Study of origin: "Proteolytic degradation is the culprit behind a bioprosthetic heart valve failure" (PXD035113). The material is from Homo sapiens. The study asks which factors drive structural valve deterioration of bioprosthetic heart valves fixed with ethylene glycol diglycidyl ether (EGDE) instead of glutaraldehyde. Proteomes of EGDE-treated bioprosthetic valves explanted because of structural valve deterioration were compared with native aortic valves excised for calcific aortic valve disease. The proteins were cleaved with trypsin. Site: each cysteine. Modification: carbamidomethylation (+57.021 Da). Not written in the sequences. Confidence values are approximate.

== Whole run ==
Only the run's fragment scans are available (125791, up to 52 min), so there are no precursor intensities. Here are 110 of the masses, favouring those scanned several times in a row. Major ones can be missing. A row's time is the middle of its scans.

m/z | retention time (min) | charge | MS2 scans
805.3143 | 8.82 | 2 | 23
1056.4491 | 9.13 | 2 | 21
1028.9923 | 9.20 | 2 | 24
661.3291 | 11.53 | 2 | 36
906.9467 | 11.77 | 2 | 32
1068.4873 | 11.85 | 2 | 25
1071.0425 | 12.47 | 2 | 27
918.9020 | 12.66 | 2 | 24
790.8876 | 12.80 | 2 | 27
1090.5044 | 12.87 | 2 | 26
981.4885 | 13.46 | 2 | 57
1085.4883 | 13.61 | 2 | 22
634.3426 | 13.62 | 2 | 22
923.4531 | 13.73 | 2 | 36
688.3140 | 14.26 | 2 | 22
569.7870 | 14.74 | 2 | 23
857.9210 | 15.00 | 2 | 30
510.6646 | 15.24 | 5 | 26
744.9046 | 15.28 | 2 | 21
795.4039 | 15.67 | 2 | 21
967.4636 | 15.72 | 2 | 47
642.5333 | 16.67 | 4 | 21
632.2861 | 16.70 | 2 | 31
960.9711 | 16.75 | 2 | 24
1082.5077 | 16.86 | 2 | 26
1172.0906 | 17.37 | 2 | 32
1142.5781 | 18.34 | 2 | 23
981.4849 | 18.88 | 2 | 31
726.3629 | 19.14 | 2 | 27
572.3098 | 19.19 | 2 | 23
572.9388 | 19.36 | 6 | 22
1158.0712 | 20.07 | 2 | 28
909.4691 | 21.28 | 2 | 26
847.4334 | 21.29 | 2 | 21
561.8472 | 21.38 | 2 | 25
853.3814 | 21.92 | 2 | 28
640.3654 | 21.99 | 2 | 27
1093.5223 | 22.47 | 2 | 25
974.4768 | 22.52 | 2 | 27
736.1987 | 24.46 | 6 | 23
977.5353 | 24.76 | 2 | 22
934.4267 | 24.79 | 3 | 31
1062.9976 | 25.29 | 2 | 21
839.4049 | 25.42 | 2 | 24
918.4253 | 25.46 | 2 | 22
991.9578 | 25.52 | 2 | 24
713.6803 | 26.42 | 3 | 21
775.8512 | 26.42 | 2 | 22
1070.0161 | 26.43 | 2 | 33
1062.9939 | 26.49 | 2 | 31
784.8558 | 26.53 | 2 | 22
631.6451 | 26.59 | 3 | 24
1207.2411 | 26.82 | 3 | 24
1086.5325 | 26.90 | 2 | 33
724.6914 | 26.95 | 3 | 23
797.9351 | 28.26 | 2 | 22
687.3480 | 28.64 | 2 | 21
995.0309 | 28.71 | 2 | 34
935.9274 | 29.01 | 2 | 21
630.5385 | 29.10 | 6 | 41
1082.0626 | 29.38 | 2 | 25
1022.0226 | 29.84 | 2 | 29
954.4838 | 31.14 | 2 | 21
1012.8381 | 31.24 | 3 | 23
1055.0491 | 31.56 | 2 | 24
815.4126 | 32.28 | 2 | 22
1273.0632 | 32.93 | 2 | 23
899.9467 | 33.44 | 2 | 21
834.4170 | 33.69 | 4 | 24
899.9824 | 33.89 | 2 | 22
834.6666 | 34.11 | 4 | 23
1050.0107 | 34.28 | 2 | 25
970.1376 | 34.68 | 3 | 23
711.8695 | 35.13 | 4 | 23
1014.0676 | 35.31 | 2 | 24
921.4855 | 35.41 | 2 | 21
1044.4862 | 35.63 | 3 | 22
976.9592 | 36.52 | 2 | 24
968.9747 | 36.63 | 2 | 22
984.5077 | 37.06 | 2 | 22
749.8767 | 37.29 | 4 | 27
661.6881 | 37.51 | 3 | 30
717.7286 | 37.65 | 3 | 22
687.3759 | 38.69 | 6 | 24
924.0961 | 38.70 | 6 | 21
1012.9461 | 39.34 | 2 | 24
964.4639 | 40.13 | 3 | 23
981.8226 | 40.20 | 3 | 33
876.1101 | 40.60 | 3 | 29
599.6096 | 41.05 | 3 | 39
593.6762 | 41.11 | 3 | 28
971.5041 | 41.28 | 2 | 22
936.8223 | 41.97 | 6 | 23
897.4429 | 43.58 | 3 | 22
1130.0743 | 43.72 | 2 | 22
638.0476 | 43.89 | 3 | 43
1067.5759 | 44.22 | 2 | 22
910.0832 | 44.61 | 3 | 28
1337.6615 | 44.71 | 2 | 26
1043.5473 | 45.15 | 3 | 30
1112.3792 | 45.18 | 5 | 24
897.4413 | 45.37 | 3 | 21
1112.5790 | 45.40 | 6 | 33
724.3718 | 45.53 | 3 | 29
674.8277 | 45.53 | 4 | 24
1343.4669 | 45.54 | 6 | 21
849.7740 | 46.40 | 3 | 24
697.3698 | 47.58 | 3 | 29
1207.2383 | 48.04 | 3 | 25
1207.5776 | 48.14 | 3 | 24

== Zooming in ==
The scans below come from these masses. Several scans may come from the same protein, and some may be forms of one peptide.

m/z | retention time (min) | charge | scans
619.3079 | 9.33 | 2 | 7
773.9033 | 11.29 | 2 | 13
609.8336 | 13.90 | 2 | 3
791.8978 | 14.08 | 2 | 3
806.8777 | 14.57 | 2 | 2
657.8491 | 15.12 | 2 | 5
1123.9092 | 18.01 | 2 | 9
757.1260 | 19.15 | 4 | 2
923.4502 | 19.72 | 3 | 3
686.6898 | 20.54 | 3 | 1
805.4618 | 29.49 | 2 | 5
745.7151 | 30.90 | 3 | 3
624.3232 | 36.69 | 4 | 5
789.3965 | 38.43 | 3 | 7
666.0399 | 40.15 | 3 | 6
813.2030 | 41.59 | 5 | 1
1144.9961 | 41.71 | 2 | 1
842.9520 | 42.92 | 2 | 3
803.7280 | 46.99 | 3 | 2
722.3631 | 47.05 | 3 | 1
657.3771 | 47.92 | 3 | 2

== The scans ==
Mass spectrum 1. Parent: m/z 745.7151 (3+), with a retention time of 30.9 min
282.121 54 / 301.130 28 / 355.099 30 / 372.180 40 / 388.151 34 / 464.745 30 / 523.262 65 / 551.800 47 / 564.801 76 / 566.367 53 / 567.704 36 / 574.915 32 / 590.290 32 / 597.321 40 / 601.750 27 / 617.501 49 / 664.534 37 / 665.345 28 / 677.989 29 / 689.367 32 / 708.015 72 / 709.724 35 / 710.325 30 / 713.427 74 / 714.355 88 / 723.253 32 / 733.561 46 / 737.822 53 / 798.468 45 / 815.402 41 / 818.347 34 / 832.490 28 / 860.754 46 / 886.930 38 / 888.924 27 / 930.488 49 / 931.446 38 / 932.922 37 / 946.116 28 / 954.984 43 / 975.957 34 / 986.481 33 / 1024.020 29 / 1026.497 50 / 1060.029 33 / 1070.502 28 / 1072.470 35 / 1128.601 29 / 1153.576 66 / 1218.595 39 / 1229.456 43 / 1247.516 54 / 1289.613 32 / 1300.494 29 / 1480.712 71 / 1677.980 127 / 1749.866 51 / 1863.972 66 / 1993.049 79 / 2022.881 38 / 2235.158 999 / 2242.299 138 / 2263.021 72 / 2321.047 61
Putative IDs: {"LEEIMKYEASILTHDSSIR": 0.75, "something else": 0.25}
Source protein: Fibrinogen gamma chain (FGG, P02679), if the peptide is right
Matched peaks:
y6	714.355
y7	815.402
y8^2	464.745
y10	1128.601
y10^2	564.801
y16	1863.972
b3	372.180

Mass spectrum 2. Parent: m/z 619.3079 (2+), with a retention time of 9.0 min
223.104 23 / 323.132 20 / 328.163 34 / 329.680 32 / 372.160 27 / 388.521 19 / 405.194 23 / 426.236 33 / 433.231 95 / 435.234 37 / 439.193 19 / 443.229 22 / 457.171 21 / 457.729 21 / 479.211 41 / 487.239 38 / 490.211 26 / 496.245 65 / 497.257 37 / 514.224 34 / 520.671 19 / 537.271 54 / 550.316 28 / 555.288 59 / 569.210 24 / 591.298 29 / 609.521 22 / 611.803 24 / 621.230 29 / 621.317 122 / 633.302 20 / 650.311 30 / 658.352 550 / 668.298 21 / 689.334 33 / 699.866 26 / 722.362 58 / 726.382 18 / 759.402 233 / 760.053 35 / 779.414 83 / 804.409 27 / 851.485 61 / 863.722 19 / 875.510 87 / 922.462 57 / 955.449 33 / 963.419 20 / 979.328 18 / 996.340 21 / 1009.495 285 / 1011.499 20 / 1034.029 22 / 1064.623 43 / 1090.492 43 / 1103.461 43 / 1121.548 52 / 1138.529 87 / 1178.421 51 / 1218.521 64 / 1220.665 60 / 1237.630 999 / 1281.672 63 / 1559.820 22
Putative IDs: {"VESYTPQTQGK": 0.99}
Source protein: Complement component C8 beta chain (C8B, P07358)
Matched peaks:
y6	658.352
y6^2	329.680
y7	759.402
y8	922.462
y9	1009.495
y10	1138.529
b4	479.211
y9-H2O^2	496.245

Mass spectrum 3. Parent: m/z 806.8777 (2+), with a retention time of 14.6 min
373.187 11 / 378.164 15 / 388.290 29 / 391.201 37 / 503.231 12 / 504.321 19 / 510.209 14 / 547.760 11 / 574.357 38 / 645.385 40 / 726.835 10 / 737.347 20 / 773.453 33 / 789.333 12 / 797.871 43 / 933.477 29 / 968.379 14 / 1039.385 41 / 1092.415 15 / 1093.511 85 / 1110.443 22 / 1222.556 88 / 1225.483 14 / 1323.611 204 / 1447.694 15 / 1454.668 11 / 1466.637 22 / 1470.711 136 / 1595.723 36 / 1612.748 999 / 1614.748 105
Putative IDs: unknown

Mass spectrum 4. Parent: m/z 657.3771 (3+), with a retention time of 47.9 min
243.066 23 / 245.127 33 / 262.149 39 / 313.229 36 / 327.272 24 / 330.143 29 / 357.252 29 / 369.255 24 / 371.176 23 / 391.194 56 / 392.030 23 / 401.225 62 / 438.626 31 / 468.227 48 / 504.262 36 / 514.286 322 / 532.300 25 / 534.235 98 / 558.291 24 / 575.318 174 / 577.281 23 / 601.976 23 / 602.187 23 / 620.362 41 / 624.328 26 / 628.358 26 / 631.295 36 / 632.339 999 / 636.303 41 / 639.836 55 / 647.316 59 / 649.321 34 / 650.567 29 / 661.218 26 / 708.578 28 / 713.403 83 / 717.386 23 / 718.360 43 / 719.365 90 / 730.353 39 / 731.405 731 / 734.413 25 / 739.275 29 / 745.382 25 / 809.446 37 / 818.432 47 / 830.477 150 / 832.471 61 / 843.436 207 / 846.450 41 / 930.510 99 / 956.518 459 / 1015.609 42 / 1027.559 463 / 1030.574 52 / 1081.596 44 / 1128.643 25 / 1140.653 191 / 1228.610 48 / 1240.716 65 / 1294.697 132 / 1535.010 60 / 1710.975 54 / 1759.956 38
Putative IDs: {"VPIPCYLIALVVGALESR": 0.99}
Source protein: Leukotriene A-4 hydrolase (LTA4H, P09960)
Matched peaks:
y2	262.149
y3	391.194
y5	575.318
y6	632.339
y7	731.405
y8	830.477
b6	730.353
b7	843.436
b8	956.518
b9	1027.559
b10	1140.653
y2-NH3	245.127
y5-NH3	558.291
y7-H2O	713.403
internal-IPC	371.176
internal-PIPC	468.227
internal-IPCY	534.235
internal-PIPCY	631.295
internal-PCYLIA	718.360

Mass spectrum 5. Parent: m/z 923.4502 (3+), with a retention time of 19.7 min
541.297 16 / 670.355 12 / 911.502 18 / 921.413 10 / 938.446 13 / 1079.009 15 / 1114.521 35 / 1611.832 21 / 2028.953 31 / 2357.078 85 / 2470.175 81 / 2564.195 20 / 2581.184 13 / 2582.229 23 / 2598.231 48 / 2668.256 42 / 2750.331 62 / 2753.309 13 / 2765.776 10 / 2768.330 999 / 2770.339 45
Putative IDs: {"VAQLEAQCQEPCKDTVQIHDITGK": 0.90}
Source protein: Fibrinogen gamma chain (FGG, P02679)
Matched peaks:
y6	670.355
y8	911.502
y14	1611.832
y17	2028.953
y18^2	1079.009
y19^2	1114.521
y20	2357.078
y21	2470.175
y22	2598.231
b5	541.297
y22-NH3	2581.184
prec	2768.330

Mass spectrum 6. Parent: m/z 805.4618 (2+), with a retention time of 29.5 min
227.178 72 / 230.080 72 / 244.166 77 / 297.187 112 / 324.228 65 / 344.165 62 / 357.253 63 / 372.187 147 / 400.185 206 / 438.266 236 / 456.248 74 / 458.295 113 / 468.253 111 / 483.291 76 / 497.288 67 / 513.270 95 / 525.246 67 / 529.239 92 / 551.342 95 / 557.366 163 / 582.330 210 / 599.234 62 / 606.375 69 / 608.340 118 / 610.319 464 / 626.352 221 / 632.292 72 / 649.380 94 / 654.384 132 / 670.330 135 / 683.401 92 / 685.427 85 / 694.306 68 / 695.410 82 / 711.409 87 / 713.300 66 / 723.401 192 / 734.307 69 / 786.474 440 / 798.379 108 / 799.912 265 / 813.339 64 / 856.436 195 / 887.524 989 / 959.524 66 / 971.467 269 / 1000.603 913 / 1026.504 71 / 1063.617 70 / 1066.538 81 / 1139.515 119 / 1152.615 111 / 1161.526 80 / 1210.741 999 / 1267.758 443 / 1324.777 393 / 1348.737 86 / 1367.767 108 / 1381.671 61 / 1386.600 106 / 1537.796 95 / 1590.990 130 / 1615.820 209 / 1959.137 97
Putative IDs: {"GDLGGPIITTQVTIPK": 0.99}
Source protein: Heterogeneous nuclear ribonucleoprotein K (HNRNPK, P61978)
Matched peaks:
y2	244.166
y3	357.253
y4	458.295
y5	557.366
y6	685.427
y7	786.474
y8	887.524
y9	1000.603
y11	1210.741
y12	1267.758
y13	1324.777
b5	400.185
b7	610.319
b8	723.401
b12	1152.615
y13-NH3^2	654.384
b14-H2O	1348.737
a5	372.187
a8	695.410
internal-PII	324.228

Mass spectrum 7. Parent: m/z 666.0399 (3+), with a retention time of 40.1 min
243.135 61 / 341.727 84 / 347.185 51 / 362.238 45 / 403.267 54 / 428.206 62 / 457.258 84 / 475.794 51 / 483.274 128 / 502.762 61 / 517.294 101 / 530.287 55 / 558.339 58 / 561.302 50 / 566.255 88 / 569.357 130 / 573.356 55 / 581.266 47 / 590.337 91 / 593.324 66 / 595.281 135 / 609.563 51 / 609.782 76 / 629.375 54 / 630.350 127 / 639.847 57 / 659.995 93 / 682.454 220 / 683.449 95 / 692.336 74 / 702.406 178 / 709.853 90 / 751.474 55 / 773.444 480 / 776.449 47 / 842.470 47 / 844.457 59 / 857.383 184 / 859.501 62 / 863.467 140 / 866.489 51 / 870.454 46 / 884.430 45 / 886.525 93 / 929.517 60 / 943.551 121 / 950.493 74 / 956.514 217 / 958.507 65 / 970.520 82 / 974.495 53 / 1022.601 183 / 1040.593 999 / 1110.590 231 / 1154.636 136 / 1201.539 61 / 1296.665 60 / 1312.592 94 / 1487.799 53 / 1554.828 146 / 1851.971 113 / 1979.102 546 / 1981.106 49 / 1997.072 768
Putative IDs: {"RWLLLCNPGLAELIAEK": 0.99}
Source protein: Glycogen phosphorylase, liver form (PYGL, P06737)
Matched peaks:
y5	573.356
y6	702.406
y7	773.444
y8	886.525
y9	943.551
y10	1040.593
y11	1154.636
b4	569.357
b5^2	341.727
b6	842.470
b7	956.514
b9	1110.590
y10-H2O	1022.601
y12-H2O	1296.665

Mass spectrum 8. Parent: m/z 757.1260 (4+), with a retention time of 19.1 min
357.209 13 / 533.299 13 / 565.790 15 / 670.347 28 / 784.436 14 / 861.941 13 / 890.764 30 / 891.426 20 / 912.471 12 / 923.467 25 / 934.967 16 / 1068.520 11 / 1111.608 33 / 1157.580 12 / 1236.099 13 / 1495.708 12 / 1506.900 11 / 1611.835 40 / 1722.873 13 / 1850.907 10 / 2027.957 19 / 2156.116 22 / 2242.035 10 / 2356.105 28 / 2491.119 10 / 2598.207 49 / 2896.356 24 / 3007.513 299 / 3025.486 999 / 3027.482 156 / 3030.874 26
Relative to scan 5, the neutral mass is about 257.15 Da heavier. Recurring here: scan 5's y6, y14 and y22.
Putative IDs: {"EKVAQLEAQCQEPCKDTVQIHDITGK": 0.90}
Source protein: Fibrinogen gamma chain (FGG, P02679)
Matched peaks:
y5	533.299
y6	670.347
y10	1111.608
y14	1611.835
y16^2	934.967
y22	2598.207
y24^3	923.467
b3	357.209
b10	1157.580
b20	2356.105
y15-H2O	1722.873
y15-H2O^2	861.941
y16-H2O	1850.907
b15-H2O^2	891.426
prec	3025.486

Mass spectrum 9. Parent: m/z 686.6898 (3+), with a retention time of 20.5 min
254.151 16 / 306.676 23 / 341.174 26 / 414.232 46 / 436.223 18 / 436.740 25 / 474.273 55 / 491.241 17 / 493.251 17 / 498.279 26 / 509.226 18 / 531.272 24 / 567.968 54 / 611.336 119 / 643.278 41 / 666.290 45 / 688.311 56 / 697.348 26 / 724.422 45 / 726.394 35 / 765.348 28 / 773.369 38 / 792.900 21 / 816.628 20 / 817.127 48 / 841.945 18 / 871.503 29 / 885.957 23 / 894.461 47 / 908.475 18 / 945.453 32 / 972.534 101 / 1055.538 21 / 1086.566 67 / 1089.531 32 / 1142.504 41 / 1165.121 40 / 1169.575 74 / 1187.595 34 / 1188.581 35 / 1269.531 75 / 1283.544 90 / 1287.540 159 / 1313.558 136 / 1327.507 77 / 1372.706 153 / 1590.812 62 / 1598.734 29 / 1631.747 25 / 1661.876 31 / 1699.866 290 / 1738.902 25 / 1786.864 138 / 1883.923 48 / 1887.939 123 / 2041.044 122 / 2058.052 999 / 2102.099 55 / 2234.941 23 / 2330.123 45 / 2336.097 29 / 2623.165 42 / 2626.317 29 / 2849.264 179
Putative IDs: {"GLTSPCKDINTFIHGNKR": 0.99}
Source protein: Angiogenin (ANG, P03950)
Matched peaks:
y4	474.273
y5	611.336
y6	724.422
y7	871.503
y8	972.534
y9	1086.566
y14	1699.866
y16	1887.939
b11	1187.595
b14^2	792.900
b17	1883.923
b3-H2O	254.151
b11-H2O	1169.575
prec	2058.052

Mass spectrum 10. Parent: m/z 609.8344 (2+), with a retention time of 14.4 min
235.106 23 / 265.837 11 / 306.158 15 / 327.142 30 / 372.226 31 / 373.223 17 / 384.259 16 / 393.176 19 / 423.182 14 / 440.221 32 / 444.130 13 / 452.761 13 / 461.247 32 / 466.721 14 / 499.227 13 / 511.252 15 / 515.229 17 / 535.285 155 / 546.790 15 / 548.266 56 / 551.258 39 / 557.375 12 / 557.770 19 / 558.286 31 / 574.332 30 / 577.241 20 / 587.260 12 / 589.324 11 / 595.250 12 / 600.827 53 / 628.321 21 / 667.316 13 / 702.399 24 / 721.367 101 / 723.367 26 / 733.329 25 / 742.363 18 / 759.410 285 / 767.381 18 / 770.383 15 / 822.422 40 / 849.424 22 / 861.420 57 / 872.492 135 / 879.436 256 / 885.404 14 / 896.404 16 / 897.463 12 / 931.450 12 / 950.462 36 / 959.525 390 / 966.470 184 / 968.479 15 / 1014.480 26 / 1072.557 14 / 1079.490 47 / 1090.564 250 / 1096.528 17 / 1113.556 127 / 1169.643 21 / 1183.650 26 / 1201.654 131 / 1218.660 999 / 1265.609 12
Putative IDs: {"KMSLGQLQSAR": 0.99}
Source protein: LIM and cysteine-rich domains protein 1 (LMCD1, Q9NZU5)
Matched peaks:
y4	461.247
y5	574.332
y7	759.410
y8	872.492
y9	959.525
y10	1090.564
y10-H2O	1072.557
prec-H2O^2	600.827
prec	1218.660

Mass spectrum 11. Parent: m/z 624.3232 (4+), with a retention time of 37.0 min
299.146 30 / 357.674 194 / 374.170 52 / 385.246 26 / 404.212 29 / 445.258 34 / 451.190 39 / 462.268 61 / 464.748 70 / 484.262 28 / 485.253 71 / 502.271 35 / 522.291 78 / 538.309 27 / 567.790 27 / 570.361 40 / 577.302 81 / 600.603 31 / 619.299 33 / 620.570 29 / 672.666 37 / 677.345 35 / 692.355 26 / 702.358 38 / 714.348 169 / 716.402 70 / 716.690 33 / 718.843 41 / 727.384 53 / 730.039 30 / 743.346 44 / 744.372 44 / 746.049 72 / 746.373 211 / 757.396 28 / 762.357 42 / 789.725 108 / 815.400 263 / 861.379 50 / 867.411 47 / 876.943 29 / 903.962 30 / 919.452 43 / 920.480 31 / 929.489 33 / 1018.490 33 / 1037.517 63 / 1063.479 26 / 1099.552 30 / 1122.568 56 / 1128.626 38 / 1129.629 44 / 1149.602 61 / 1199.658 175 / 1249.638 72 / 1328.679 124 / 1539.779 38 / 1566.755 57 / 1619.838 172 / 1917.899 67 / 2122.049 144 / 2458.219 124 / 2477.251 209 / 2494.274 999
Putative IDs: {"KMLEEIMKYEASILTHDSSIR": 0.98}
Source protein: Fibrinogen gamma chain (FGG, P02679)
Matched peaks:
y4	462.268
y5	577.302
y6	714.348
y6^2	357.674
y7	815.400
y8^2	464.748
y11	1199.658
y12	1328.679
y13^2	746.373
y14	1619.838
y18	2122.049
b4	502.271
b4-H2O	484.262
b6-NH3	727.384
b12-NH3^2	718.843
prec	2494.274
internal-ASIL	385.246

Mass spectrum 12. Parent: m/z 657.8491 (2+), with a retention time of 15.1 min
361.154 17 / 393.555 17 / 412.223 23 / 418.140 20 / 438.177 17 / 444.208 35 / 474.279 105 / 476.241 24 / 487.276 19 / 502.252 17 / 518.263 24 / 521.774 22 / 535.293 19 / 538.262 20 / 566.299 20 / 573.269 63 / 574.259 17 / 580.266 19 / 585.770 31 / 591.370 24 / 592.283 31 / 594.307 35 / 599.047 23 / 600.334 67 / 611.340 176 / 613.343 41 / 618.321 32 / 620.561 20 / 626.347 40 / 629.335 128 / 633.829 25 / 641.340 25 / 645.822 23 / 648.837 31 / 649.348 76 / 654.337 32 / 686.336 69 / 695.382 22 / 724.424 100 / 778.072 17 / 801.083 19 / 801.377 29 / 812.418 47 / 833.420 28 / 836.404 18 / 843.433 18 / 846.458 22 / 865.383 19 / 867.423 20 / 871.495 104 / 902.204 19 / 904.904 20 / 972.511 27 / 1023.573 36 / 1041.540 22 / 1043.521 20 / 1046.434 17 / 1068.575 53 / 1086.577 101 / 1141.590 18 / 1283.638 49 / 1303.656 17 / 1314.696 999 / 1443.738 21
Compared with scan 9, the neutral mass is about 743.36 Da lighter. Shared peaks include that scan's y4, y5, y6, y7 and y9.
Putative IDs: {"DINTFIHGNKR": 0.99}
Source protein: Angiogenin (ANG, P03950)
Matched peaks:
y4	474.279
y5	611.340
y6	724.424
y7	871.495
y9	1086.577
y10^2	600.334
b4	444.208
y5-NH3	594.307
y9-H2O	1068.575
b5-H2O	573.269
b5-NH3	574.259
prec-H2O^2	648.837
prec-NH3^2	649.348
prec	1314.696

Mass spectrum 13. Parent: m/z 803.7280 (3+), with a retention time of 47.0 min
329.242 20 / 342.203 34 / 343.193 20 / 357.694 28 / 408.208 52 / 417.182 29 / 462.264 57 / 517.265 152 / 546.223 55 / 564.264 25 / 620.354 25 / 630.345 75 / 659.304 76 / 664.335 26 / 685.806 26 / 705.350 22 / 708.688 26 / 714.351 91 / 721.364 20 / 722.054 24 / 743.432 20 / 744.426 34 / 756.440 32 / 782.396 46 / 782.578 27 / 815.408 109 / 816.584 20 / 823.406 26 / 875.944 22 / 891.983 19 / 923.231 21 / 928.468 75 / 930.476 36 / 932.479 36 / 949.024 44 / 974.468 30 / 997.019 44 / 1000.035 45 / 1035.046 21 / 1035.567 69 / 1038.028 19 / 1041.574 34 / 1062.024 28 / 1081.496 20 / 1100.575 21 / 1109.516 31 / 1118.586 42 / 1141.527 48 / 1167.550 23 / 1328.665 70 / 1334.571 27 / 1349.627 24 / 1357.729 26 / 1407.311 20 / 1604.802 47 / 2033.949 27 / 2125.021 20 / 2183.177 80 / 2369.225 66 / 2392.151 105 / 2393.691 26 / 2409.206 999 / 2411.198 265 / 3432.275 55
Putative IDs: {"[+43.0058]-MLEEIMKYEASILTHDSSIR": 0.40, "something else": 0.60}
Source protein: Fibrinogen gamma chain (FGG, P02679), if the peptide is right
Matched peaks:
y4	462.264
y6	714.351
y7	815.408
y7^2	408.208
y8	928.468
y9	1041.574
y12	1328.665
y15^2	875.944
y16^2	932.479
y17^2	997.019
b3	417.182
b4	546.223
b5	659.304
b8	1081.496
b16^2	974.468
b19-NH3^2	1109.516

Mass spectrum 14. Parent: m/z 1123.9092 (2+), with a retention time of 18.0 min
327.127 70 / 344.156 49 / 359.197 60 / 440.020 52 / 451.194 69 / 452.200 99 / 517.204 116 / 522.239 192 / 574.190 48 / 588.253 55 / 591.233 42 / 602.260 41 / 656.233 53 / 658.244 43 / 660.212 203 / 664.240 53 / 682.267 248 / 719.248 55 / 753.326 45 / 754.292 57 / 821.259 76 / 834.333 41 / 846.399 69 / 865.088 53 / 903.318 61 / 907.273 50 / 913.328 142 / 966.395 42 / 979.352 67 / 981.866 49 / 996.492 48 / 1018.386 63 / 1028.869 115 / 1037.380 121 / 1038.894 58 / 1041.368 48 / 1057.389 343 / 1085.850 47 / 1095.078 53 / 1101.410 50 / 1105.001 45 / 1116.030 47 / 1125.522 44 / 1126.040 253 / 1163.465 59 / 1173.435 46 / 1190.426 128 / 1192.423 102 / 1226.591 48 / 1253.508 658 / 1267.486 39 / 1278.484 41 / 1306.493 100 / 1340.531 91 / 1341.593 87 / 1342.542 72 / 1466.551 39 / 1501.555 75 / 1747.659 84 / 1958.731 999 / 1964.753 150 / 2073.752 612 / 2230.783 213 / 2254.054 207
Putative IDs: {"[+42.0106]-MDPNCSCSPVGSCACAGSCK": 0.99}
Source protein: Metallothionein-1X (MT1X, P80297)
Matched peaks:
y4	451.194
y5	522.239
y6	682.267
y8	913.328
y10	1057.389
y12	1253.508
y13	1340.531
y16	1747.659
y18	1958.731
y19	2073.752
y19^2	1037.380
b5	660.212
b7	907.273
b10	1190.426
y19-NH3^2	1028.869
internal-DPN	327.127

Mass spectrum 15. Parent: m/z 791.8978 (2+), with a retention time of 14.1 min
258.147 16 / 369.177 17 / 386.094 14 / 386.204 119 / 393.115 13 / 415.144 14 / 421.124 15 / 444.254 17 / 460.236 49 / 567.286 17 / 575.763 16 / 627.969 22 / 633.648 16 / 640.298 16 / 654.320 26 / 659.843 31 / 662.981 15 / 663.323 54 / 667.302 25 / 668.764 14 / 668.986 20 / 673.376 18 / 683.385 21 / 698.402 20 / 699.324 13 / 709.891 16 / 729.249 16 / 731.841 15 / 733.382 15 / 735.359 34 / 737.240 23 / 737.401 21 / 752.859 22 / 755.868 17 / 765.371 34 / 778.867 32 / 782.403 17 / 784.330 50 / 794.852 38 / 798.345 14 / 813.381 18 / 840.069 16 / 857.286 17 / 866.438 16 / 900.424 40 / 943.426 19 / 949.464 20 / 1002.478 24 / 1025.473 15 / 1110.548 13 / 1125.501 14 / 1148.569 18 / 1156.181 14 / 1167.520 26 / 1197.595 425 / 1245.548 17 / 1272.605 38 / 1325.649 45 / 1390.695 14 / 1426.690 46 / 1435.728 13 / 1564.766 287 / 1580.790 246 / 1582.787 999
Putative IDs: {"EKQPVTGTEGAFYR": 0.60, "something else": 0.40}
Source protein: LIM and cysteine-rich domains protein 1 (LMCD1, Q9NZU5), if the peptide is right
Matched peaks:
y8	900.424
y11	1197.595
y12	1325.649
y12^2	663.323
b2	258.147
b3	386.204
b6	683.385
y12-H2O^2	654.320
y13-H2O	1435.728
b3-NH3	369.177
prec	1582.787

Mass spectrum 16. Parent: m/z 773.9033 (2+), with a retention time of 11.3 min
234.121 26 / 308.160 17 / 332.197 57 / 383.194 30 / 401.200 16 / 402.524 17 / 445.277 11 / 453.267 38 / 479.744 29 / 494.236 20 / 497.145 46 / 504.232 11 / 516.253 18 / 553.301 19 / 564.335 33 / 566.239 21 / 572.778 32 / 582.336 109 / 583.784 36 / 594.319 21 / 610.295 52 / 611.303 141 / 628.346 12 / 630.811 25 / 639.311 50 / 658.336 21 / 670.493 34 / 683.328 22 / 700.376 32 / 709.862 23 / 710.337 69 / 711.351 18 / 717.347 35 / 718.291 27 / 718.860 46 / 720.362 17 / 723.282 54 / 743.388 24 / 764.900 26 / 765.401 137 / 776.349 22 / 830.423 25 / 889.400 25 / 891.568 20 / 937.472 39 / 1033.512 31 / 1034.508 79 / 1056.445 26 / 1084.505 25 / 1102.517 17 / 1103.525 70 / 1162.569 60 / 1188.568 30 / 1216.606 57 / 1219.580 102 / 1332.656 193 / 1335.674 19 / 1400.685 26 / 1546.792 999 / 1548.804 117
Putative IDs: {"LTIGEGQ[+0.9840]QHHLGGAK": 0.70, "LTIGEGQQ[+0.9840]HHLGGAK": 0.30}
Source protein: Fibrinogen gamma chain (FGG, P02679)
Matched peaks, assuming the first:
y4	332.197
y5	445.277
y6	582.336
y10	1033.512
y11	1162.569
y12	1219.580
y12^2	610.295
y13	1332.656
y14^2	717.347
b10	1102.517
b14	1400.685
y8-NH3	830.423
y11-H2O^2	572.778
y13-NH3^2	658.336
b6-H2O	553.301
b7-NH3	683.328
b10-H2O	1084.505
prec-H2O^2	764.900
prec-NH3^2	765.401
prec	1546.792
internal-TIGE	401.200

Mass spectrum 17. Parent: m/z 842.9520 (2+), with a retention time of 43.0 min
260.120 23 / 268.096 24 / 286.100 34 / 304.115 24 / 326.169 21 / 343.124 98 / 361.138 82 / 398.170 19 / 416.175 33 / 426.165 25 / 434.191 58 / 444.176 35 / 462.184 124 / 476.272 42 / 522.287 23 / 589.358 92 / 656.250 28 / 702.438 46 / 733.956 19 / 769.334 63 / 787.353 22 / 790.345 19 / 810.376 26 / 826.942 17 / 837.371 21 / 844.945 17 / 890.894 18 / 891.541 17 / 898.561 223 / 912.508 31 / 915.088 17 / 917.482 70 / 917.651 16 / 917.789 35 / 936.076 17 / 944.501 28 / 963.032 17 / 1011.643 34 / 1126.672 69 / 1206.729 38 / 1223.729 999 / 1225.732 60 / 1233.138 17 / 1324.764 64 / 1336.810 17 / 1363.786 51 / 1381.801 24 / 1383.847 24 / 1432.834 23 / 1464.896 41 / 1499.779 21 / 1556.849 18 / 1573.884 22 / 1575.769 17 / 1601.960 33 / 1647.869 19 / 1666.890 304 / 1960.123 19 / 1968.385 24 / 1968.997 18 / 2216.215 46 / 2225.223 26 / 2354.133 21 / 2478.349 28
Putative IDs: {"[+42.0106]-SSSGTPDLPVLLTDLK": 0.99}
Source protein: Aldehyde dehydrogenase 1A1 (ALDH1A1, P00352)
Matched peaks:
y4	476.272
y5	589.358
y6	702.438
y8	898.561
y9	1011.643
y10	1126.672
y11	1223.729
y12	1324.764
y13	1381.801
b3	304.115
b4	361.138
b5	462.184
b8	787.353
y13-H2O	1363.786
b3-H2O	286.100
b4-H2O	343.124
b5-H2O	444.176
b7-H2O	656.250
b8-H2O	769.334
a5	434.191
internal-PDL	326.169

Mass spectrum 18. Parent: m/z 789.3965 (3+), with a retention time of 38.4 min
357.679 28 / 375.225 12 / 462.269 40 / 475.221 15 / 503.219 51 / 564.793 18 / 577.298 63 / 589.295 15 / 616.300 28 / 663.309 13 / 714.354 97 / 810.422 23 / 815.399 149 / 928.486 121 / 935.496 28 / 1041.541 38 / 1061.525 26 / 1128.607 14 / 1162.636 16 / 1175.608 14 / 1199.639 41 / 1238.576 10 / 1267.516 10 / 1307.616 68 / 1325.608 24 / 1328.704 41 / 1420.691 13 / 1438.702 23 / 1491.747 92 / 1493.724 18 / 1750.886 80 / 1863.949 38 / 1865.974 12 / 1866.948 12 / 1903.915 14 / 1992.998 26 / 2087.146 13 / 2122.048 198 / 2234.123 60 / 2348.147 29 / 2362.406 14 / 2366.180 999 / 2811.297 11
Against scan 11, the neutral mass is about 128.10 Da lighter. Recurring here: scan 11's y4, y5, y6, y6^2, y7, y11 and y18. Moved by the same mass: that scan's y14 to 1491.747 (y13 here).
Putative IDs: {"MLEEIMKYEASILTHDSSIR": 0.99}
Source protein: Fibrinogen gamma chain (FGG, P02679)
Matched peaks:
y4	462.269
y5	577.298
y6	714.354
y6^2	357.679
y7	815.399
y8	928.486
y10	1128.607
y11	1199.639
y13	1491.747
y14^2	810.422
y15	1750.886
y16	1863.949
y17	1992.998
y18	2122.048
y18^2	1061.525
b4	503.219
b5	616.300
b10	1238.576
b11	1325.608
b11^2	663.309
b12	1438.702
b11-H2O	1307.616
b12-H2O	1420.691
a4	475.221
prec	2366.180

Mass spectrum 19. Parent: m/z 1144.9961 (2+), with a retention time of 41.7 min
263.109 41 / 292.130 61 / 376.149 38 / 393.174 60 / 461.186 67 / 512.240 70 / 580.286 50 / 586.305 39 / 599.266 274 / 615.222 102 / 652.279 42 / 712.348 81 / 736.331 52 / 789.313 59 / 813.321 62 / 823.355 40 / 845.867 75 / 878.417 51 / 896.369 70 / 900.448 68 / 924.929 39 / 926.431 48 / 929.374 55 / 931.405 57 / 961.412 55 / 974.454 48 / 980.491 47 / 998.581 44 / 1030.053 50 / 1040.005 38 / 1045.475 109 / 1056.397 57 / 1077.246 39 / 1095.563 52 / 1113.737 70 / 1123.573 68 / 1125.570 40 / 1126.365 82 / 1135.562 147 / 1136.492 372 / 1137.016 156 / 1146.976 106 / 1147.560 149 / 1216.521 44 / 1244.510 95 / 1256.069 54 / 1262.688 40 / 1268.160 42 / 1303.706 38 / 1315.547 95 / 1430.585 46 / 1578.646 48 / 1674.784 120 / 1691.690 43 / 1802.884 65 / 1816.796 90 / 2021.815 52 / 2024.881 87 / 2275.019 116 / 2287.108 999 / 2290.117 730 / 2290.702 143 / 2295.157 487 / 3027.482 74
Putative IDs: {"FGSYCPTTCGIADFLSTYQT": 0.90}
Source protein: Fibrinogen gamma chain (FGG, P02679)
Matched peaks:
y4	512.240
y5	599.266
y6	712.348
y8	974.454
y9	1045.475
y15	1674.784
b3	292.130
b5	615.222
b7	813.321
b11	1244.510
b12	1315.547
b13	1430.585
y3-H2O	393.174
y16-H2O	1816.796
b8-H2O	896.369
b9-H2O	1056.397
a11	1216.521
prec-NH3^2	1136.492

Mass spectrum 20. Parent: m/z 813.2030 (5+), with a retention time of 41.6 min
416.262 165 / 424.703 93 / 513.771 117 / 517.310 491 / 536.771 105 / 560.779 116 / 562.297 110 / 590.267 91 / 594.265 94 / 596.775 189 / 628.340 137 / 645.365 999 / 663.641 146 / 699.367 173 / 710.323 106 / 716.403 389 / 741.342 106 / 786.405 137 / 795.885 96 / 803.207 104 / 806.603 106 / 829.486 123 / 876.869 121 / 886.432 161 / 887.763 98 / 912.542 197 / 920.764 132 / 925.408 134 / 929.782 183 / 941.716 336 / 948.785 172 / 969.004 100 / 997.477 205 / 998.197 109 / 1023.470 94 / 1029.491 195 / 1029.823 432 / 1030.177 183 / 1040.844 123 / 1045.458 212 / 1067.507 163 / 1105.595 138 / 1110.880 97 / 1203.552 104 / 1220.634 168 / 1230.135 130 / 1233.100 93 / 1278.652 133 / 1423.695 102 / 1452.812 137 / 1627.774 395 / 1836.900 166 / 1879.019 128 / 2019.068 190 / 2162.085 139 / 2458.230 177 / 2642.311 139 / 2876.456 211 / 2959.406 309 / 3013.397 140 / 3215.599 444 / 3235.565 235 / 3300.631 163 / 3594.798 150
Putative IDs: {"WITAKEDDLNSFNATDLKDLSSHQLNEFLAQTLQR": 0.90}
Source protein: Leukotriene A-4 hydrolase (LTA4H, P09960)
Matched peaks:
y3	416.262
y4	517.310
y5	645.365
y6	716.403
y7	829.486
y9	1105.595
y14^3	562.297
y23	2642.311
y25	2876.456
b9^2	536.771
b22^2	1233.100
b27^3	1029.491
y5-NH3	628.340
y6-NH3	699.367
y21-NH3^2	1220.634
b27^3 iso1	1029.823

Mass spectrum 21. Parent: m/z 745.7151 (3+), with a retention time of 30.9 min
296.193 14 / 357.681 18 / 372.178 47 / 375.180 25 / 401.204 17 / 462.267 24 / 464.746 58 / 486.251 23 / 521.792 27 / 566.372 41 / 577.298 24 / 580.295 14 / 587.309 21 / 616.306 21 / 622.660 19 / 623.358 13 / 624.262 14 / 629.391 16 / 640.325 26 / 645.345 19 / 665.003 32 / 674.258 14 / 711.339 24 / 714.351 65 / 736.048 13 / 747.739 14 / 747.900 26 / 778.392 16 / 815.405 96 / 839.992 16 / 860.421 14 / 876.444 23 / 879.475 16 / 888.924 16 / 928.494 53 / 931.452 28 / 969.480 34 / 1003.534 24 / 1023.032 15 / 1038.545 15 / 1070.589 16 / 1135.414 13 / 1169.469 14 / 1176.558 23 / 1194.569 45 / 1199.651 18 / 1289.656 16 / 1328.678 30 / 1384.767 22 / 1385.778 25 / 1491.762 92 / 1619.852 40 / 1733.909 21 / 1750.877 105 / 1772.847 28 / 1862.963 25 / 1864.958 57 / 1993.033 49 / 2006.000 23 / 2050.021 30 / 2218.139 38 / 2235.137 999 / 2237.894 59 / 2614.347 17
Against scan 18, this peptide measures about 131.04 Da lighter. Shared peaks include that scan's y6, y6^2, y7, y8, y11, y13, y15 and y17. Shifted by that mass: that scan's b4 to 372.178 (b3 here), b11 to 1194.569 (b10 here).
Putative IDs: {"LEEIMKYEASILTHDSSIR": 0.99}
Source protein: Fibrinogen gamma chain (FGG, P02679)
Matched peaks:
y4	462.267
y5	577.298
y6	714.351
y6^2	357.681
y7	815.405
y8	928.494
y8^2	464.746
y11	1199.651
y12	1328.678
y13	1491.762
y14	1619.852
y15	1750.877
y17	1993.033
b3	372.178
b5	616.306
b10	1194.569
b10-H2O	1176.558
b11-H2O	1289.656
prec	2235.137
internal-EASI	401.204

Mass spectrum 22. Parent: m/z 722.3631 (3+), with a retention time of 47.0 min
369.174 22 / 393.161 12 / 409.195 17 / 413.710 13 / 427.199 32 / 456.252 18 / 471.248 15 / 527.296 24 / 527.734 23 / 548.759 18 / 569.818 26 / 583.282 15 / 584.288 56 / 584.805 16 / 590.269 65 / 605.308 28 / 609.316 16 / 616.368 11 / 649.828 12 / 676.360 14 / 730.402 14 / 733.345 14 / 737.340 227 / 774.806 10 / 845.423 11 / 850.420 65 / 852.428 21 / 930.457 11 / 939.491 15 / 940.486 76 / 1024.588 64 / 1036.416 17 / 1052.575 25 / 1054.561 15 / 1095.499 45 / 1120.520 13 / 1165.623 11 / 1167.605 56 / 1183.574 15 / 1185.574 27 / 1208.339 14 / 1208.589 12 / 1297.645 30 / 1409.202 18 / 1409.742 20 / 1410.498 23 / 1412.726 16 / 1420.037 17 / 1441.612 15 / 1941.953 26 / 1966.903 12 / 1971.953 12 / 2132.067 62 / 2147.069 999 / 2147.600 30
Putative IDs: {"QPDLFKDIINMLFYHDR": 0.90}
Source protein: Glycogen phosphorylase, liver form (PYGL, P06737)
Matched peaks:
y3	427.199
y4	590.269
y5	737.340
y5^2	369.174
y6	850.420
y8	1095.499
y9	1208.589
y3-H2O	409.195
b5-H2O	583.282
b7-H2O^2	413.710
b8-H2O	939.491
b8-NH3	940.486
b9-H2O	1052.575
b10-NH3	1167.605
b11-H2O	1297.645
b11-NH3^2	649.828

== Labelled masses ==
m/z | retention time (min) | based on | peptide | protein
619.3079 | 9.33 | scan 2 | VESYTPQTQGK | C8B
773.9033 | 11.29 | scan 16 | LTIGEGQ[+0.9840]QHHLGGAK (site uncertain) | FGG
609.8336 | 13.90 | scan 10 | KMSLGQLQSAR | LMCD1
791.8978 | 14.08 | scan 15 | EKQPVTGTEGAFYR (uncertain) | LMCD1, if the peptide is right
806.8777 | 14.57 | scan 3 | unassigned | -
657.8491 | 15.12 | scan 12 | DINTFIHGNKR | ANG
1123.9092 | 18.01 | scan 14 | [+42.0106]-MDPNCSCSPVGSCACAGSCK | MT1X
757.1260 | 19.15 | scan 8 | EKVAQLEAQCQEPCKDTVQIHDITGK | FGG
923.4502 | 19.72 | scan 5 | VAQLEAQCQEPCKDTVQIHDITGK | FGG
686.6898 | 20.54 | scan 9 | GLTSPCKDINTFIHGNKR | ANG
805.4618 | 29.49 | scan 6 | GDLGGPIITTQVTIPK | HNRNPK
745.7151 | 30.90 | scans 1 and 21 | LEEIMKYEASILTHDSSIR | FGG
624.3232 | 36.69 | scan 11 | KMLEEIMKYEASILTHDSSIR | FGG
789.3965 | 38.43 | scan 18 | MLEEIMKYEASILTHDSSIR | FGG
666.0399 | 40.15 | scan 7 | RWLLLCNPGLAELIAEK | PYGL
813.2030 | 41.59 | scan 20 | WITAKEDDLNSFNATDLKDLSSHQLNEFLAQTLQR | LTA4H
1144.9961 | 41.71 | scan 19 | FGSYCPTTCGIADFLSTYQT | FGG
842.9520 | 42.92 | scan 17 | [+42.0106]-SSSGTPDLPVLLTDLK | ALDH1A1
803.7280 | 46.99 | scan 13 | [+43.0058]-MLEEIMKYEASILTHDSSIR (only a guess) | FGG, if the peptide is right
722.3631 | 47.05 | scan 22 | QPDLFKDIINMLFYHDR | PYGL
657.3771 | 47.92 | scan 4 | VPIPCYLIALVVGALESR | LTA4H

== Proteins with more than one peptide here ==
- Scans 4 and 20: 2 peptides of Leukotriene A-4 hydrolase (LTA4H, P09960). These scans cover residues 196-213 and 476-510 of its 611 residues.
- Scans 5, 8, 11, 16, 18, 19 and 21: 7 peptides of Fibrinogen gamma chain (FGG, P02679). These scans cover residues 41-60, 114-134, 152-177 and 418-432 of its 453 residues. Scans 1 and 13 may belong here too.
- Scans 7 and 22: 2 peptides of Glycogen phosphorylase, liver form (PYGL, P06737). These scans cover residues 491-507 and 755-771 of its 847 residues.
- Scans 9 and 12: 2 peptides of Angiogenin (ANG, P03950). These scans cover residues 58-75 of its 147 residues.